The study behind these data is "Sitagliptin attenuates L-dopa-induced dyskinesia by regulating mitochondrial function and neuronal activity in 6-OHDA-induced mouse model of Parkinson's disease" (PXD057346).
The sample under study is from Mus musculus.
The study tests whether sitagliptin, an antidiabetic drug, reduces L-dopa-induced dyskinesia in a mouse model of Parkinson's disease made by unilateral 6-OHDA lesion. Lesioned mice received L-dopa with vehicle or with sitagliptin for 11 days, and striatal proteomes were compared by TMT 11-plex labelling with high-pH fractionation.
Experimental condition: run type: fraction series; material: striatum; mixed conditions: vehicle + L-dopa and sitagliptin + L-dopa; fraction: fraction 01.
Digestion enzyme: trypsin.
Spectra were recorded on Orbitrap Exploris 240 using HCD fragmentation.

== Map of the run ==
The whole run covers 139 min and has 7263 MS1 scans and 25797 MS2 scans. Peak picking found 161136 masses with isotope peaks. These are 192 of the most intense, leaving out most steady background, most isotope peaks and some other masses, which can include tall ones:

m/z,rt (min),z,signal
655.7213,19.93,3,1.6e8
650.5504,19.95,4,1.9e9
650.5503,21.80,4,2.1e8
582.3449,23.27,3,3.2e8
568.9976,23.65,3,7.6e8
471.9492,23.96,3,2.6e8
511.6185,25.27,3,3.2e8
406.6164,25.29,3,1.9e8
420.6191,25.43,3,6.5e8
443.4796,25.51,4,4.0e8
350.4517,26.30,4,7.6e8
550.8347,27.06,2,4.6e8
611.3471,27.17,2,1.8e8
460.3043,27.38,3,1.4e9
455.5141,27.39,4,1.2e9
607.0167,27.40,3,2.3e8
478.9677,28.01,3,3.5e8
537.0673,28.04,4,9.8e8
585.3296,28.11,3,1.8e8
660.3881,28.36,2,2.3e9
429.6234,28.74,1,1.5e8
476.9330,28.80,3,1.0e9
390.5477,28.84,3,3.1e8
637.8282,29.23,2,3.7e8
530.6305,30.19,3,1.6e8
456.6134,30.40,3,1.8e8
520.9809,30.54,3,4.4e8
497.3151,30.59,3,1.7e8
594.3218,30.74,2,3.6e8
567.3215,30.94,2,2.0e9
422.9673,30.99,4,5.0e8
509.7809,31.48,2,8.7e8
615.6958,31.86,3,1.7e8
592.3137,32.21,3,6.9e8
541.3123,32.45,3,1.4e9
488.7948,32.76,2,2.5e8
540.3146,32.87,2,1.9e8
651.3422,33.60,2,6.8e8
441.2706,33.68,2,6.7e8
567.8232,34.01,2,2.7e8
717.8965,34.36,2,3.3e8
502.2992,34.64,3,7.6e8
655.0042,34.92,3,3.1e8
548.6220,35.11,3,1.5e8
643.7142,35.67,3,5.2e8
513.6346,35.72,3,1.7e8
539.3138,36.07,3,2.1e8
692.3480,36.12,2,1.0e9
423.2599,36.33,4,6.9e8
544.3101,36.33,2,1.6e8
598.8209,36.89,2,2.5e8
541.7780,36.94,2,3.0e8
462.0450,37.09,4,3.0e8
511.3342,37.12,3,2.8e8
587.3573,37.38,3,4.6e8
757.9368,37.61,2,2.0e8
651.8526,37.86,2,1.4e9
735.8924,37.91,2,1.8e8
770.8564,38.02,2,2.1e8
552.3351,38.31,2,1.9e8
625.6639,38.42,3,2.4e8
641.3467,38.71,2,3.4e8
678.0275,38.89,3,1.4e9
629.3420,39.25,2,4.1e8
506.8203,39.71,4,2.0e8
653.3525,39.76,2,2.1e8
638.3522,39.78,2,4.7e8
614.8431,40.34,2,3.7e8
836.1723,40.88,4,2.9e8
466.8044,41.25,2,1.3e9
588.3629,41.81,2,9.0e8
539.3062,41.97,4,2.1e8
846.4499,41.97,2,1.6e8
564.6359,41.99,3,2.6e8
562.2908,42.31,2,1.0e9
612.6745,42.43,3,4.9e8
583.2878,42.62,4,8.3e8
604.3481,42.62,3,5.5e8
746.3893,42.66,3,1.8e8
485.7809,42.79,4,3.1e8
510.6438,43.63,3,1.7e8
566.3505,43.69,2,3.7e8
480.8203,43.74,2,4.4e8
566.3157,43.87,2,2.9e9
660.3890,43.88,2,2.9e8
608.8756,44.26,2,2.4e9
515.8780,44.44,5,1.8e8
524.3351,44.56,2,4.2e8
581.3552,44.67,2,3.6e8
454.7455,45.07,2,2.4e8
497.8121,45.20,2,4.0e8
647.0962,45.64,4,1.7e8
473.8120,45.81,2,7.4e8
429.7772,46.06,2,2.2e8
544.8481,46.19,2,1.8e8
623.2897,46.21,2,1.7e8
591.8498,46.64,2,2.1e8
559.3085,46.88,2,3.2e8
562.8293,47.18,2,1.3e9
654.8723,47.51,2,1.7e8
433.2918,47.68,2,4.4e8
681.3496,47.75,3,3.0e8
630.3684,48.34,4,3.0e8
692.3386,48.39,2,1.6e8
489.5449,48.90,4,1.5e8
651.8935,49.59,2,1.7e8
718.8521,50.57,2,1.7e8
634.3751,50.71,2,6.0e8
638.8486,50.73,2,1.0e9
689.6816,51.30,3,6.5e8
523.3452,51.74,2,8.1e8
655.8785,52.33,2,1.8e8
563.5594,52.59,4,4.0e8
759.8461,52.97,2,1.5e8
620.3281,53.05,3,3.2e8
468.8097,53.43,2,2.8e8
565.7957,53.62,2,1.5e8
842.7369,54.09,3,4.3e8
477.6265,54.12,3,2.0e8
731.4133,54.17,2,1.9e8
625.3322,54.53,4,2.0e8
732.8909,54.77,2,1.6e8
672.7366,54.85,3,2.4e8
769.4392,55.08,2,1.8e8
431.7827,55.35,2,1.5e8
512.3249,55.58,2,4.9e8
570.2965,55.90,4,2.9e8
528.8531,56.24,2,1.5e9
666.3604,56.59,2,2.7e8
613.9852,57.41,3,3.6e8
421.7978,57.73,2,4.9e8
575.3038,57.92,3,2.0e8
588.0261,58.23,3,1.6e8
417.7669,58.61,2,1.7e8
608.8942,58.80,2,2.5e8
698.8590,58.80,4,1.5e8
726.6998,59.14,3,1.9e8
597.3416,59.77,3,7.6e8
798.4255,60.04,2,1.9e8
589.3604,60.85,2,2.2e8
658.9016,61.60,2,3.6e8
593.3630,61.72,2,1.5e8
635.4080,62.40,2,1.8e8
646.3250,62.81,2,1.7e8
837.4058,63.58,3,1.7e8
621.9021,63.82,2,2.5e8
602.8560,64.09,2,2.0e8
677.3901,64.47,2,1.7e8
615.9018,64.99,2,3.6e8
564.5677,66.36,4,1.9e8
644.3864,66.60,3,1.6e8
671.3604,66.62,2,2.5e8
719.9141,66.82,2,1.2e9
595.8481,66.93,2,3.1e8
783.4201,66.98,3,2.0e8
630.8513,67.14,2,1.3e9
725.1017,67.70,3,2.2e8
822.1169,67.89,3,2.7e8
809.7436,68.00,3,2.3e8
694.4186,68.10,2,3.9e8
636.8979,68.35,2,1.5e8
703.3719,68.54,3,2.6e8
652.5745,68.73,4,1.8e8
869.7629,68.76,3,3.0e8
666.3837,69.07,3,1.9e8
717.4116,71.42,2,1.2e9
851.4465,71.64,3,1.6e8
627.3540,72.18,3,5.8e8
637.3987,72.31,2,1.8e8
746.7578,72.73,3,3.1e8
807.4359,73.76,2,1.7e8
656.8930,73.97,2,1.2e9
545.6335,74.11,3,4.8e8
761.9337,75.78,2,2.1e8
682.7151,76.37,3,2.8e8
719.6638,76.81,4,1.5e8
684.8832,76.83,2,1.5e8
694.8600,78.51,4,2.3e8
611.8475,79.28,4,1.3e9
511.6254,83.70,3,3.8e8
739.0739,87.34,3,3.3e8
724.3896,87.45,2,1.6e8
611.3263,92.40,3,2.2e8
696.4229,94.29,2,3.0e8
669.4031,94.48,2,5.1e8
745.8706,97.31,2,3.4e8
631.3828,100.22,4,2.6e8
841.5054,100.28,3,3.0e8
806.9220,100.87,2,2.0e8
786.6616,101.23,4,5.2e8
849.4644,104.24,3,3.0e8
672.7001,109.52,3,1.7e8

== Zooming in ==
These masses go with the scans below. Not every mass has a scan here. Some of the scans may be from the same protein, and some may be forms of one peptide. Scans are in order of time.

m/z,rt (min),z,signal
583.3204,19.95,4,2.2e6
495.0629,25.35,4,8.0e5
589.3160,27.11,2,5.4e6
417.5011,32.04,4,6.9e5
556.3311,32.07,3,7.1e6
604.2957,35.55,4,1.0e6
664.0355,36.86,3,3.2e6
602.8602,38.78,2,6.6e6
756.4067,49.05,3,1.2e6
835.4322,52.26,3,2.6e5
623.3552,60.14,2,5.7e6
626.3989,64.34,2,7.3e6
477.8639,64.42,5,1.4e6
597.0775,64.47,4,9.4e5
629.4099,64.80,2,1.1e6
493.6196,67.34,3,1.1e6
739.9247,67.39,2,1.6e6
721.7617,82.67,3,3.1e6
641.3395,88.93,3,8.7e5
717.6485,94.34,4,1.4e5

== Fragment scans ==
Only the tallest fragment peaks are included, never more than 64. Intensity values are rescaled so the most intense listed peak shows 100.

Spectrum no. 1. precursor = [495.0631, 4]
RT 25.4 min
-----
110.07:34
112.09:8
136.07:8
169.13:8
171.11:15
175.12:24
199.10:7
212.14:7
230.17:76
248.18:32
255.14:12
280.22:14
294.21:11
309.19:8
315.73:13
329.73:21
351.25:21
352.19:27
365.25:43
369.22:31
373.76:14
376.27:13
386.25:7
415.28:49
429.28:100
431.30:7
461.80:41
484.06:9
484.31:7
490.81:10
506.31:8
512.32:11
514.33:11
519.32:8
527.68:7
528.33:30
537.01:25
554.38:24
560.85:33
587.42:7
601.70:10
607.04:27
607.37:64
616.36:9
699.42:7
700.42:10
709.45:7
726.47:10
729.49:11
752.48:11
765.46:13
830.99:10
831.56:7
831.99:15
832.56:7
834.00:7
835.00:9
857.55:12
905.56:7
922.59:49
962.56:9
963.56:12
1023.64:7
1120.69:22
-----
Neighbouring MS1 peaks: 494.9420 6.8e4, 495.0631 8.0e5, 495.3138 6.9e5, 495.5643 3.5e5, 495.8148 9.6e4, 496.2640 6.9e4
Ion assignments:
ion	m/z
y1 +R	175.12
y3 +PP	369.22
y4 +K(+229.16)	726.47
y6 +PV	922.59
y6++	461.80
y7 +T	1023.64
y7++	512.32
y8 +P	1120.69
y8++	560.85
b1 +(+229.16)-K(+229.16)	587.42
b1++	294.21
b2++ +A	329.73
b3 +A	729.49
b3++	365.25
b4 +Q	857.55
b4++	429.28
b6++ +PT	528.33
b9+++ +PVK(+229.16)	537.01
y2-NH3	255.14
y3-NH3	352.19
y4-NH3	709.45
y6-NH3	905.56
y9-NH3++	616.36
b6-H2O++	519.32
prec-NH3++++	490.81
int(PT-CO)	171.11
int(PT)	199.10
int(PVK(+229.16))	554.38
int(PTPVK(+229.16))	752.48
imm(R-NH3)	112.09
tag ion	230.17
Top candidate: (+229.16)-K(+229.16)AAQPTPVK(+229.16)PPR - very strong, 99%

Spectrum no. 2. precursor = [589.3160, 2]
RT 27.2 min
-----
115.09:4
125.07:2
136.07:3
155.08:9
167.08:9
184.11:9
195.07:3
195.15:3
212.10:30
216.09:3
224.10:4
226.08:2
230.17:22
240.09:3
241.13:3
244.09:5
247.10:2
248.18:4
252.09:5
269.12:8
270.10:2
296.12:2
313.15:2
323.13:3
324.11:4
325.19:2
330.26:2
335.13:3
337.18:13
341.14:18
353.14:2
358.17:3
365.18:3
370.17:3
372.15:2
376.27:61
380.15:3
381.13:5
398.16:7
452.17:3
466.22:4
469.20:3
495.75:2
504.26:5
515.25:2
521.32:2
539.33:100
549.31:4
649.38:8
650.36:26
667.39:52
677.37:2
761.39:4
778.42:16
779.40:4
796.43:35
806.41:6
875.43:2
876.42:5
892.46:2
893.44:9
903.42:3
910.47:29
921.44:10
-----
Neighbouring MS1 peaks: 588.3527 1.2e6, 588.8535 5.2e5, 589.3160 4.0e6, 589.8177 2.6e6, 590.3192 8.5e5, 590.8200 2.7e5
Ion assignments:
ion	m/z
y1 +K(+229.16)	376.27
y2 +Y	539.33
y3 +Q	667.39
y4 +E	796.43
y5 +N	910.47
y6++ +P	504.26
y2-H2O	521.32
y3-H2O	649.38
y3-NH3	650.36
y4-H2O	778.42
y4-NH3	779.40
y5-H2O	892.46
y5-NH3	893.44
y6-NH3++	495.75
b4-NH3	365.18
int(GP)	155.08
int(PN-CO)	184.11
int(PN)	212.10
int(NE-CO)	216.09
int(NE-H2O)	226.08
int(NE)	244.09
int(GPN)	269.12
int(PNE-H2O)	323.13
int(PNE)	341.14
int(NEQ)	372.15
int(GPNE)	398.16
int(PNEQ)	469.20
imm(Y)	136.07
tag ion	230.17
Top candidate: LGPNEQYK(+229.16) - very strong, 99%

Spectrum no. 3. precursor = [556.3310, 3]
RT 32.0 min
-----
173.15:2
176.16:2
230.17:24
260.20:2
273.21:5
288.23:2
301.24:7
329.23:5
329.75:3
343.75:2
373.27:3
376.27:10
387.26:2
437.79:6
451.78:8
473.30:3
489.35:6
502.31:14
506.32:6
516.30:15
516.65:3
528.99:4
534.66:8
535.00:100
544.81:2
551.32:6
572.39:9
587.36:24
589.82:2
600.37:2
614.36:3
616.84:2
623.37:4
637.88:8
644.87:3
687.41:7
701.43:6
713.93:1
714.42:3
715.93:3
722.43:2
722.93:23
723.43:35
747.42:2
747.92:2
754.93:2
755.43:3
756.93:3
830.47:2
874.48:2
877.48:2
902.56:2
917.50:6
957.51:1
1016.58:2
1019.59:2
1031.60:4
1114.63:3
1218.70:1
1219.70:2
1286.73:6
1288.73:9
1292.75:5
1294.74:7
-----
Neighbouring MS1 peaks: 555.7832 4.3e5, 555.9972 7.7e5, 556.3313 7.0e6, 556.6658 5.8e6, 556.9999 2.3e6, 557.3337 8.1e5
Ion assignments:
ion	m/z
y1 +K(+229.16)	376.27
y2 +I	489.35
b1 +(+229.16)-V	329.23
b2++ +K(+229.16)	343.75
b3++ +S	387.26
b4 +E	902.56
b4++	451.78
b5 +E	1031.60
b5++	516.30
b6++ +M(+15.99)	589.82
y3-CH4SO	572.39
y4-CH4SO	701.43
y4-H2O	747.42
y5-CH4SO	830.47
y6-CH4SO	917.50
b6-CH4SO	1114.63
a1	301.24
prec-CH4SO+++	535.00
tag ion	230.17
Top candidate: (+229.16)-VK(+229.16)SEEM(+15.99)IK(+229.16) - strong, 90%

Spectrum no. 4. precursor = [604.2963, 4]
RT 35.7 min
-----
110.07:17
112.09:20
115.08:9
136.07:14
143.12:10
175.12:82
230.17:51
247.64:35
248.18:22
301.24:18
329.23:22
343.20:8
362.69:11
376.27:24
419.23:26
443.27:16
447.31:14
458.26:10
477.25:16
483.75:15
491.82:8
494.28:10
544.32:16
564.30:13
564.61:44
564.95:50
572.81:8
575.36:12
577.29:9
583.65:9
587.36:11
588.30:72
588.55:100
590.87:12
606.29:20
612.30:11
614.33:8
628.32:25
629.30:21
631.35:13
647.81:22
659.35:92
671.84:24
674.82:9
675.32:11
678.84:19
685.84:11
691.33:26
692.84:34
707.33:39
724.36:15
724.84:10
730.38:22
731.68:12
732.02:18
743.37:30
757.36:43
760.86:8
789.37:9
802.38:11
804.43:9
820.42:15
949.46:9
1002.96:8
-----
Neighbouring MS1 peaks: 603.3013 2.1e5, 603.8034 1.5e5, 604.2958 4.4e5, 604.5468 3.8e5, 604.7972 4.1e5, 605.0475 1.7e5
Ion assignments:
ion	m/z
y1 +R	175.12
y3 +YR	494.28
y3++	247.64
y5 +TE	724.36
y5++	362.69
y6++ +I	419.23
y7++ +E	483.75
y9++ +QE	612.30
y10++ +A	647.81
y11++ +S	691.33
b1 +(+229.16)-V	329.23
b2 +N	443.27
b3 +T	544.32
b4 +D	659.35
b5 +A	730.38
b11++	724.84
b12++ +E	789.37
y3-NH3	477.25
y4-NH3	606.29
y5-NH3	707.33
y6-NH3	820.42
y7-NH3	949.46
y12-NH3++	760.86
a1	301.24
a4	631.35
prec-CH4SO++++	588.30
imm(R-NH3)	112.09
imm(Y)	136.07
tag ion	230.17
prec-CH4SO++++ M+1	588.55
Top candidate: (+229.16)-VNTDAM(+15.99)RSAQEEITEYRR - very strong, 99%

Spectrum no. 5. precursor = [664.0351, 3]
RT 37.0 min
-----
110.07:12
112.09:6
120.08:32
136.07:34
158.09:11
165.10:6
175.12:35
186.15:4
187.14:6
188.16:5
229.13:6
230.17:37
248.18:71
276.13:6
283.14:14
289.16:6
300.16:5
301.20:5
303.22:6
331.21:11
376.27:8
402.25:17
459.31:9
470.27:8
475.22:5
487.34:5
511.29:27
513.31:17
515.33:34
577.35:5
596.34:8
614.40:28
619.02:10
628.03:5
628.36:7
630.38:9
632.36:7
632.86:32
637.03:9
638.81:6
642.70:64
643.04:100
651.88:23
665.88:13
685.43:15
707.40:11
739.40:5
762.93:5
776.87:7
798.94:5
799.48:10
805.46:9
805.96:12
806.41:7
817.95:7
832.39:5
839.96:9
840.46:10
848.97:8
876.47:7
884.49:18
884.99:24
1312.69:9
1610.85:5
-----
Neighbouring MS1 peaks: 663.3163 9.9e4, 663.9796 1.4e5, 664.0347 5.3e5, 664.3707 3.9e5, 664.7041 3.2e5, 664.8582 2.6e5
Ion assignments: no ion series assigned
Top candidate: not identified

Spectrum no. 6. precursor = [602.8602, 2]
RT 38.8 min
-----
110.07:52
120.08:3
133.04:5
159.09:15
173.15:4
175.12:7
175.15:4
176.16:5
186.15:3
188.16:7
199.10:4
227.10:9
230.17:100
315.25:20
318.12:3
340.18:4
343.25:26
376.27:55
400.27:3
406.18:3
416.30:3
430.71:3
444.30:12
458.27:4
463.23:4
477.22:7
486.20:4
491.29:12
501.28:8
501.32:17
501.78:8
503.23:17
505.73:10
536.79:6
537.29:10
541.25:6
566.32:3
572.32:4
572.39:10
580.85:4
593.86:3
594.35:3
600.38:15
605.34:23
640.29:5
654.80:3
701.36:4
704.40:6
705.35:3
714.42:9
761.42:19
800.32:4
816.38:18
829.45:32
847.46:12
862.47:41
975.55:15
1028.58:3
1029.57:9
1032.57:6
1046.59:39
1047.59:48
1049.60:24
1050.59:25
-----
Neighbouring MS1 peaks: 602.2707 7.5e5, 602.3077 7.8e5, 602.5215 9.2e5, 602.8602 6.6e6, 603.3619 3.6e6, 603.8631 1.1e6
Ion assignments:
ion	m/z
y1 +K(+229.16)	376.27
y2 +D	491.29
y3 +N	605.34
y4 +V	704.40
y5 +G	761.42
y6 +T	862.47
b1 +(+229.16)-L	343.25
b2 +T	444.30
b3 +G	501.32
b4 +V	600.38
b5 +N	714.42
b6 +D	829.45
a1	315.25
a2	416.30
a4	572.39
prec-H2O++	593.86
prec-NH3++	594.35
tag ion	230.17
Top candidate: (+229.16)-LTGVNDK(+229.16) - very strong, 99%

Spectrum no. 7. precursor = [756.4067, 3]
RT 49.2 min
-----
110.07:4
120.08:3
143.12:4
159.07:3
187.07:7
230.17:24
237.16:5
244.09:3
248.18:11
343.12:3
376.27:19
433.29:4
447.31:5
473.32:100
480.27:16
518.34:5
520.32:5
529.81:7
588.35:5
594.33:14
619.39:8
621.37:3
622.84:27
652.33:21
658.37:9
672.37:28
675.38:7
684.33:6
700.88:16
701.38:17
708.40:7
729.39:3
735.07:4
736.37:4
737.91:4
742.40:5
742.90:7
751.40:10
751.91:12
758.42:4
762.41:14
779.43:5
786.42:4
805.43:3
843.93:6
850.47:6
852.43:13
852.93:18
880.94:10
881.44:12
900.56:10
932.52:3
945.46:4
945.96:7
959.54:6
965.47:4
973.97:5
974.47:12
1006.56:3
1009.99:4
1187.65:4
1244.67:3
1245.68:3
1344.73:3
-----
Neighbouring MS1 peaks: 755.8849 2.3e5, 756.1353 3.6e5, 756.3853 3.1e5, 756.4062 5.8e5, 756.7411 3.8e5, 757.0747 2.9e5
Ion assignments:
ion	m/z
y1 +K(+229.16)	376.27
y2 +G	433.29
y3 +S	520.32
y4 +T	621.37
y5 +S	708.40
y6 +A	779.43
y7 +A	850.47
y9 +GV	1006.56
b5	805.43
y6-NH3	762.41
y8-NH3	932.52
y12-H2O++	672.37
b12-NH3++	736.37
imm(F)	120.08
tag ion	230.17
Top candidate: NK(+229.16)GEFTNLQGVAASTSGK(+229.16) - very strong, 99%

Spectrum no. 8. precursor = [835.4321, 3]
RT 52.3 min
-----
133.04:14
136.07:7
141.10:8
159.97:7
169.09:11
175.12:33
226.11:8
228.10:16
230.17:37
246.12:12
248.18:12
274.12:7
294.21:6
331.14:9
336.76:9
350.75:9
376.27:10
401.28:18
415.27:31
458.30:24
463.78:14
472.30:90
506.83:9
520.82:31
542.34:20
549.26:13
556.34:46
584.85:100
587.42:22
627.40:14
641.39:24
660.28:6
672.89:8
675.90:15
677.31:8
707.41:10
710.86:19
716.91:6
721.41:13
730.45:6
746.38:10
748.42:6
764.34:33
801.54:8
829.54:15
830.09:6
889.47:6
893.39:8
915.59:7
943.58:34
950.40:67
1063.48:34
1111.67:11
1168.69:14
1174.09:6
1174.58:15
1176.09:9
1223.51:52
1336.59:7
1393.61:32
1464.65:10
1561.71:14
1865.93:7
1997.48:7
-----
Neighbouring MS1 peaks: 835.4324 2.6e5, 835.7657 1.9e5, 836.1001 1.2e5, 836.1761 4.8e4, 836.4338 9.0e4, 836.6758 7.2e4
Ion assignments:
ion	m/z
y1 +R	175.12
y5	549.26
y6 +Q	677.31
y7 +S	764.34
y8 +E	893.39
y9 +G	950.40
y10 +L	1063.48
y11 +C(+57.02)	1223.51
y12 +I	1336.59
y13 +G	1393.61
y14 +A	1464.65
y15 +P	1561.71
b1 +(+229.16)-K(+229.16)	587.42
b1++	294.21
b2++ +L	350.75
b3 +E	829.54
b3++	415.27
b4 +N	943.58
b4++	472.30
b5++ +P	520.82
b6 +A	1111.67
b6++	556.34
b7 +G	1168.69
b7++	584.85
b8++ +I	641.39
b9++ +C(+57.02)	721.41
y6-NH3	660.28
b4-NH3++	463.78
a3	801.54
a4	915.59
int(PA-CO)	141.10
int(PA)	169.09
int(PAG)	226.11
int(IC(+57.02)-CO)	246.12
int(IC(+57.02))	274.12
int(GIC(+57.02))	331.14
imm(C(cam))	133.04
tag ion	230.17
Top candidate: (+229.16)-K(+229.16)LENPAGIC(+57.02)LGESQGTSER - very strong, 99%

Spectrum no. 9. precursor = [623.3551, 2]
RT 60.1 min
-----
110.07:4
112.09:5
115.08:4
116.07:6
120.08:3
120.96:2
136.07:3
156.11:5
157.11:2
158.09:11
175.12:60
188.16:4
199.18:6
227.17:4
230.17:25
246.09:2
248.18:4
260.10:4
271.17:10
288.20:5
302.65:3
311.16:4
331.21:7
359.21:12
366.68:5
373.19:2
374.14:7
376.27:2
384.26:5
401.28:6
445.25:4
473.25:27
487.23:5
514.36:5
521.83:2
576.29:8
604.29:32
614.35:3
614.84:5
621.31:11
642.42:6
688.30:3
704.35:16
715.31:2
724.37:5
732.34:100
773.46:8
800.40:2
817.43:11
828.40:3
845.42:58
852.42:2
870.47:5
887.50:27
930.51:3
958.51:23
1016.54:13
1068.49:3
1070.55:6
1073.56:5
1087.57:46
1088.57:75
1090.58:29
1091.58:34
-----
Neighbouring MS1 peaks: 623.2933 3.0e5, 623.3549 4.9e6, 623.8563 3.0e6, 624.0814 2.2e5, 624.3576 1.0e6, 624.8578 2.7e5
Ion assignments:
ion	m/z
y1 +R	175.12
y2 +L	288.20
y3 +L	401.28
y4 +I	514.36
y5 +Q	642.42
y6 +M	773.46
y7 +N	887.50
b1 +(+229.16)-E	359.21
b2 +N	473.25
b3 +M	604.29
b4 +Q	732.34
b5 +I	845.42
b6 +L	958.51
y1-H2O	157.11
y1-NH3	158.09
y2-NH3	271.17
y3-NH3	384.26
y7-NH3	870.47
b4-NH3	715.31
b5-NH3	828.40
a1	331.21
a2	445.25
a3	576.29
a4	704.35
a5	817.43
a6	930.51
prec-H2O++	614.35
prec-NH3++	614.84
int(IL-CO)	199.18
int(IL)	227.17
int(NM)	246.09
int(MQ)	260.10
int(MQI)	373.19
int(NMQ)	374.14
int(NMQI)	487.23
imm(R-NH3)	112.09
tag ion	230.17
Top candidate: (+229.16)-ENMQILLR - very strong, 99%

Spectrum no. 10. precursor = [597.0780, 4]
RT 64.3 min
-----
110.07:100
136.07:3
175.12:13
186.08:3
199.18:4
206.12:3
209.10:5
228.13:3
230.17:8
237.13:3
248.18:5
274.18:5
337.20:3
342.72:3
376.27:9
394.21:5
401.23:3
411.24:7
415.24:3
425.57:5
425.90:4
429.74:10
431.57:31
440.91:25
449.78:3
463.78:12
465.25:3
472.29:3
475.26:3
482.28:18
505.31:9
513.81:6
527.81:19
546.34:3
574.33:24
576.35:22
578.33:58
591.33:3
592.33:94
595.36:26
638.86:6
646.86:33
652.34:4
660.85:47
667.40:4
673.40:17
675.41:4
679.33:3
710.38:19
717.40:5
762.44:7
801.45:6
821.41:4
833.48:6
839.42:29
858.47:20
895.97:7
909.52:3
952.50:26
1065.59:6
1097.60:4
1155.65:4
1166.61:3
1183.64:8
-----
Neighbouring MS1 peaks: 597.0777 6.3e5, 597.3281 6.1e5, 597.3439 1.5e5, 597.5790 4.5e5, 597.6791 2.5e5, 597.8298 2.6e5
Ion assignments:
ion	m/z
y1 +R	175.12
y2 +V	274.18
y3 +H	411.24
y3++	206.12
y4 +A	482.28
y5 +I	595.36
y6 +D	710.38
y7 +E	839.42
y8 +L	952.50
y9 +L	1065.59
b2 +(+229.16)-GQ	415.24
b4++ +LR	342.72
b6++ +LE	463.78
b7++ +Q	527.81
b8 +E	1183.64
b8++	592.33
b9++ +H	660.85
b9+++	440.91
b10++ +L	717.40
b13++ +LED	895.97
y3-NH3	394.21
y4-NH3	465.25
y5-NH3	578.33
y7-H2O	821.41
b4-NH3	667.40
b6-NH3	909.52
b8-NH3	1166.61
b9-NH3++	652.34
a8	1155.65
int(AH)	209.10
int(HV)	237.13
imm(H)	110.07
tag ion	230.17
Top candidate: (+229.16)-GQLRLEQEHLLEDIAHVR - very strong, 99%

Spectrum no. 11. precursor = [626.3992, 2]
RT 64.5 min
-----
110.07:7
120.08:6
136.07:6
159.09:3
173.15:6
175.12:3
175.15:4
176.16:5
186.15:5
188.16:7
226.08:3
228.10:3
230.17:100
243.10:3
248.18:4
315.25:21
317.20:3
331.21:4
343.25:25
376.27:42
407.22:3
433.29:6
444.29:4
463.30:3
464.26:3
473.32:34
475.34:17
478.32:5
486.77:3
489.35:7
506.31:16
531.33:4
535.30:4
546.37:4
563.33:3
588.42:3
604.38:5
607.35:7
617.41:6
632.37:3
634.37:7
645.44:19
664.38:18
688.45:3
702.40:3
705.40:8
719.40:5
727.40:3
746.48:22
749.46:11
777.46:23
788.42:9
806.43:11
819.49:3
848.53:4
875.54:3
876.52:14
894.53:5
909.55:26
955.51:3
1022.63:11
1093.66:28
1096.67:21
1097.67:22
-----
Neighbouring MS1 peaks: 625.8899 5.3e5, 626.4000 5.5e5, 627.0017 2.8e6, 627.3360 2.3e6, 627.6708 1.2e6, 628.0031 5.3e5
Ion assignments:
ion	m/z
y1 +K(+229.16)	376.27
y2 +V	475.34
y3 +L	588.42
y4 +G	645.44
y5 +T	746.48
y6 +Y	909.55
b1 +(+229.16)-L	343.25
b2 +Y	506.31
b3 +T	607.35
b4 +G	664.38
b5 +L	777.46
b6 +V	876.52
a1	315.25
a2	478.32
a5	749.46
a6	848.53
imm(Y)	136.07
tag ion	230.17
Top candidate: (+229.16)-LYTGLVK(+229.16) - very strong, 99%
Probably mixed in: (+229.16)-TLSTSSIQNEIPK(+229.16) (3+, m/z 626.02): b2 444.29, y2 473.32, b3 531.33, b4 632.37, b5 719.40, b6 806.43

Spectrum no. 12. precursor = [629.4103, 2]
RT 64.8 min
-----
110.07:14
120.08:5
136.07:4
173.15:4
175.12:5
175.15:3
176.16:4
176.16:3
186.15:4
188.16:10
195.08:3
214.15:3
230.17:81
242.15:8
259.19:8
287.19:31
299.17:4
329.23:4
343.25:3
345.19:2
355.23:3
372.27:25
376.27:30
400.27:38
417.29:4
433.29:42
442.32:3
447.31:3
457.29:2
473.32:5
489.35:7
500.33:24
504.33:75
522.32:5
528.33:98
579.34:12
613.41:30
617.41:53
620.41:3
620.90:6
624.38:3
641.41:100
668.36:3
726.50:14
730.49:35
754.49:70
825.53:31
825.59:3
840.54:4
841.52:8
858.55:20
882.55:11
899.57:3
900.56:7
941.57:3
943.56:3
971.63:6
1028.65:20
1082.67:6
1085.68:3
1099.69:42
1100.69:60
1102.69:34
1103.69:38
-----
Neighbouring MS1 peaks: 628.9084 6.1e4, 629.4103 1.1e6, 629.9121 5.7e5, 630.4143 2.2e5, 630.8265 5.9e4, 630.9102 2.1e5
Ion assignments:
ion	m/z
y1 +K(+229.16)	376.27
y2 +G	433.29
y3 +A	504.33
y4 +I	617.41
y5 +L	730.49
y6 +Q	858.55
y7 +L	971.63
b1 +(+229.16)-G	287.19
b2 +L	400.27
b3 +Q	528.33
b4 +L	641.41
b5 +I	754.49
b6 +A	825.53
b7 +G	882.55
y6-NH3	841.52
b4-NH3	624.38
a1	259.19
a2	372.27
a3	500.33
a4	613.41
a5	726.50
prec-H2O++	620.41
prec-NH3++	620.90
int(LQ-CO)	214.15
int(LQ)	242.15
int(LQL)	355.23
tag ion	230.17
Top candidate: (+229.16)-GLQLIAGK(+229.16) - very strong, 99%

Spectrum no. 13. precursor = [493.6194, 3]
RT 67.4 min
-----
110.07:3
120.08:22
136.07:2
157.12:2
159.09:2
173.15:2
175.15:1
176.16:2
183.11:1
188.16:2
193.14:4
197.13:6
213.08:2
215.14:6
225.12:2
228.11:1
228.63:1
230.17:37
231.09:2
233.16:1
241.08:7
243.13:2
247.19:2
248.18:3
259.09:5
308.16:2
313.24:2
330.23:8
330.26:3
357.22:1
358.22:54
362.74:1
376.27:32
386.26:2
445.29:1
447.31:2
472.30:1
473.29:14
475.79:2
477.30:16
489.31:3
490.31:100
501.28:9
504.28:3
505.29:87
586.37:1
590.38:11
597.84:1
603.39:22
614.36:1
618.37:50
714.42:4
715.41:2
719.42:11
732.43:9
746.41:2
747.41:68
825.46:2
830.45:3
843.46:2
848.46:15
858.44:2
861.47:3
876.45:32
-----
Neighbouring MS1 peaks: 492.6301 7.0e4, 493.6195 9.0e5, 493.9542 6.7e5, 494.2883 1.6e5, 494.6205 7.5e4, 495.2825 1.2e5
Ion assignments:
ion	m/z
y1 +K(+229.16)	376.27
y2 +N	490.31
y3 +I	603.39
y4 +E	732.43
y5 +E	861.47
b1 +(+229.16)-Q	358.22
b2 +F	505.29
b3 +L	618.37
b4 +E	747.41
b5 +E	876.45
y2-H2O	472.30
y2-NH3	473.29
y3-NH3	586.37
y4-H2O	714.42
y4-NH3	715.41
y5-H2O	843.46
b5-H2O	858.44
a1	330.23
a2	477.30
a3	590.38
a4	719.42
a5	848.46
int(LE-CO)	215.14
int(LE-H2O)	225.12
int(EE-CO)	231.09
int(EE-H2O)	241.08
int(LE)	243.13
int(EE)	259.09
imm(F)	120.08
tag ion	230.17
Top candidate: (+229.16)-QFLEEINK(+229.16) - very strong, 99%

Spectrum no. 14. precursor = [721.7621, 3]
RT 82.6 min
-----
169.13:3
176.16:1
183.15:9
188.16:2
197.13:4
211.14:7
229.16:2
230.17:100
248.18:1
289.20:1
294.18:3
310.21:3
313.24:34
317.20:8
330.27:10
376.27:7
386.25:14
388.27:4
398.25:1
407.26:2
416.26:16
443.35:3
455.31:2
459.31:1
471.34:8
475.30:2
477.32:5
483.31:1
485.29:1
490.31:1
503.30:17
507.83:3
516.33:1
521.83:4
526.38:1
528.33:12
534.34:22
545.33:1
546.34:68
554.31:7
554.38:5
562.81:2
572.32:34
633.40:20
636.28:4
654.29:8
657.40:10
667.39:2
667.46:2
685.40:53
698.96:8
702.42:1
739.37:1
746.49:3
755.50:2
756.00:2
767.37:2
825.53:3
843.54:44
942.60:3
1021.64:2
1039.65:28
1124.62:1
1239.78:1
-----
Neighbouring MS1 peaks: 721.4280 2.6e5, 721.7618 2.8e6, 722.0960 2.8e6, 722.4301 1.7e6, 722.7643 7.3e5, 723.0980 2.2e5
Ion assignments:
ion	m/z
y1 +K(+229.16)	376.27
y2 +T	477.32
y3 +G	534.34
y4 +V	633.40
y5 +I	746.49
y6 +P	843.54
y7 +V	942.60
y8 +P	1039.65
y9++ +K(+229.16)	698.96
y10++ +L	755.50
b1 +(+229.16)-S	317.20
b2 +V	416.26
b3 +S	503.30
b4 +C(+47.98)	654.29
b5 +L	767.37
b6 +K(+229.16)	1124.62
b6++	562.81
y2-H2O	459.31
y3-H2O	516.33
y6-H2O	825.53
y8-H2O	1021.64
b2-H2O	398.25
b3-H2O	485.29
b4-H2O	636.28
b6-NH3++	554.31
a1	289.20
a2	388.27
a3	475.30
a5	739.37
int(PVP)	294.18
int(VPI)	310.21
int(PVPI)	407.26
int(K(+229.16)PV)	554.38
int(LK(+229.16)PV)	667.46
tag ion	230.17
y10++ M+1	756.00
Top candidate: (+229.16)-SVSC(+47.98)LK(+229.16)PVPIVGTK(+229.16) - strong, 90%

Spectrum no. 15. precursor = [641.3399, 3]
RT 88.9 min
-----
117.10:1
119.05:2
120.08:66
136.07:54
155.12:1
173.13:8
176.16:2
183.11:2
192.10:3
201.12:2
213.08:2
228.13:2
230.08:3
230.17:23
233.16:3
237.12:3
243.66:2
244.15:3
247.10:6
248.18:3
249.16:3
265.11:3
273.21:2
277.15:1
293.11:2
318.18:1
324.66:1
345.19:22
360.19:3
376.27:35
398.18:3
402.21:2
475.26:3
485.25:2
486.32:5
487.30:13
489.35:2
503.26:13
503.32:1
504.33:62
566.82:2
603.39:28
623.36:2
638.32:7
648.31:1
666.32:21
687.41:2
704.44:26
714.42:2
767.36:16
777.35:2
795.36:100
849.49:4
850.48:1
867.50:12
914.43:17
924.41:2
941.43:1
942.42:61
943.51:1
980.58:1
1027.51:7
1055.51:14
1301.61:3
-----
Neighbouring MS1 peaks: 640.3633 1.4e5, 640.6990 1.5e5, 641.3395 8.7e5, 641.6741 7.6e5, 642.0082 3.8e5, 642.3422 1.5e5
Ion assignments:
ion	m/z
y1 +K(+229.16)	376.27
y2 +Q	504.33
y3 +V	603.39
y4 +T	704.44
y5 +Y	867.50
y6 +L	980.58
b1 +(+229.16)-N(+0.98)	345.19
b2 +G	402.21
b3 +T	503.26
b4 +Y	666.32
b5 +E	795.36
b6 +F	942.42
b7 +L	1055.51
y2-H2O	486.32
y2-NH3	487.30
y2-NH3++	244.15
y4-NH3	687.41
y5-H2O	849.49
b3-H2O	485.25
b4-H2O	648.31
b5-H2O	777.35
b6-H2O	924.41
b9-H2O	1301.61
a3	475.26
a4	638.32
a5	767.36
a6	914.43
a7	1027.51
int(TV-CO)	173.13
int(TV-H2O)	183.11
int(TV)	201.12
int(VQ)	228.13
int(TY-CO)	237.12
int(TY-H2O)	247.10
int(LY-CO)	249.16
int(TY)	265.11
int(LY)	277.15
int(YE)	293.11
imm(F)	120.08
imm(Y)	136.07
tag ion	230.17
Top candidate: (+229.16)-N(+0.98)GTYEFLYTVQK(+229.16) - very strong, 99%

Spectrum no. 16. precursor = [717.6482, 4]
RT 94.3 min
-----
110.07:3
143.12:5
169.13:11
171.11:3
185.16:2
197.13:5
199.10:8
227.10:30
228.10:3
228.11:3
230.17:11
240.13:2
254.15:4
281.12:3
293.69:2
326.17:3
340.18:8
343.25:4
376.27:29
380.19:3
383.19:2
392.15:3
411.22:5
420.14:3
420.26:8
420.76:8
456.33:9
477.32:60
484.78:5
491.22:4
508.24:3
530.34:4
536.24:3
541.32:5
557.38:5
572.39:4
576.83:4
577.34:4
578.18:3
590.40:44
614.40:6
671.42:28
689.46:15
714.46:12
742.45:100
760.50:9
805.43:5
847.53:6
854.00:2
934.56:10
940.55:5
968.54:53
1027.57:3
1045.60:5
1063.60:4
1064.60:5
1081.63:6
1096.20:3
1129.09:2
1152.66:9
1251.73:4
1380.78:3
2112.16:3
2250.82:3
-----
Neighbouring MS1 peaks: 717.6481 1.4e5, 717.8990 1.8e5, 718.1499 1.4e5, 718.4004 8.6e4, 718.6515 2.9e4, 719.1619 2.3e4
Ion assignments:
ion	m/z
y1 +K(+229.16)	376.27
y2 +T	477.32
y3 +L	590.40
y4 +V	689.46
y5 +A	760.50
y6 +S	847.53
y7 +S	934.56
y8 +E	1063.60
b1 +(+229.16)-I	343.25
b2 +I	456.33
b3 +T	557.38
b4 +G	614.40
b5 +G	671.42
b6 +A	742.45
b8 +PE	968.54
b9 +L	1081.63
b10 +A	1152.66
b11 +V	1251.73
b12 +E	1380.78
y3-H2O	572.39
y8-H2O	1045.60
a6	714.46
a8	940.55
int(AV-CO)	143.12
int(PV-CO)	169.13
int(AV)	171.11
int(PV)	197.13
int(PE-CO)	199.10
int(PE)	227.10
int(GPV)	254.15
int(PVE)	326.17
int(PEL)	340.18
int(GPVE)	383.19
int(APEL)	411.22
tag ion	230.17
y8 M+1	1064.60
Top candidate: (+229.16)-IITGGAPELAVEGNGPVESSAVLTK(+229.16) - very strong, 99%

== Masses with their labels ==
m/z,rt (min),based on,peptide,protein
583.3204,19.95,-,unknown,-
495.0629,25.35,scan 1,(+229.16)-K(+229.16)AAQPTPVK(+229.16)PPR,Cavin3
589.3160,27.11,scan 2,LGPNEQYK(+229.16),Ndufa4
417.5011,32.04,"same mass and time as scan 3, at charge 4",(+229.16)-VK(+229.16)SEEM(+15.99)IK(+229.16),Nefh
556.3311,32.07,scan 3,(+229.16)-VK(+229.16)SEEM(+15.99)IK(+229.16),Nefh
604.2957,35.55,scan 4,(+229.16)-VNTDAM(+15.99)RSAQEEITEYRR,Nefh
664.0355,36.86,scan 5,unknown,-
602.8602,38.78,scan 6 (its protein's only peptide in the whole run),(+229.16)-LTGVNDK(+229.16),Gosr1 (rests on one peptide)
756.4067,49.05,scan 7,NK(+229.16)GEFTNLQGVAASTSGK(+229.16),Trim2
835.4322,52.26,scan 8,(+229.16)-K(+229.16)LENPAGIC(+57.02)LGESQGTSER,Usp34
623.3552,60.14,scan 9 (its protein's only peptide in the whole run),(+229.16)-ENMQILLR,Ric8b (rests on one peptide)
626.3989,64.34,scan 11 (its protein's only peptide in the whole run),(+229.16)-LYTGLVK(+229.16),Mmaa (rests on one peptide)
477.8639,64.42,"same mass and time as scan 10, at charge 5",(+229.16)-GQLRLEQEHLLEDIAHVR,Nefh
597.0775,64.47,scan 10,(+229.16)-GQLRLEQEHLLEDIAHVR,Nefh
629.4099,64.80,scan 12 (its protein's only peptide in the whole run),(+229.16)-GLQLIAGK(+229.16),Apaf1 (rests on one peptide)
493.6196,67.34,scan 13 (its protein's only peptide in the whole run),(+229.16)-QFLEEINK(+229.16),Ptpn9 (rests on one peptide)
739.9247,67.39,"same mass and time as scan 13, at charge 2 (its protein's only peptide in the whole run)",(+229.16)-QFLEEINK(+229.16),Ptpn9 (rests on one peptide)
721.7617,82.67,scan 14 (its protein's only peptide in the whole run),(+229.16)-SVSC(+47.98)LK(+229.16)PVPIVGTK(+229.16),Sccpdh (rests on one peptide)
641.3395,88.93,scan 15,(+229.16)-N(+0.98)GTYEFLYTVQK(+229.16),Trim2
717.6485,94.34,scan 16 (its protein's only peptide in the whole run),(+229.16)-IITGGAPELAVEGNGPVESSAVLTK(+229.16),Cstf3 (rests on one peptide)

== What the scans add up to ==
- Scans 3, 4 and 10: 3 peptides of Neurofilament heavy polypeptide (Nefh, P19246). These scans cover residues 163-180, 304-321 and 436-443 of its 1090 residues.
- Scans 7 and 15: 2 peptides of Tripartite motif-containing protein 2 (Trim2, Q9ESN6). These scans cover residues 386-397 and 482-499 of its 744 residues.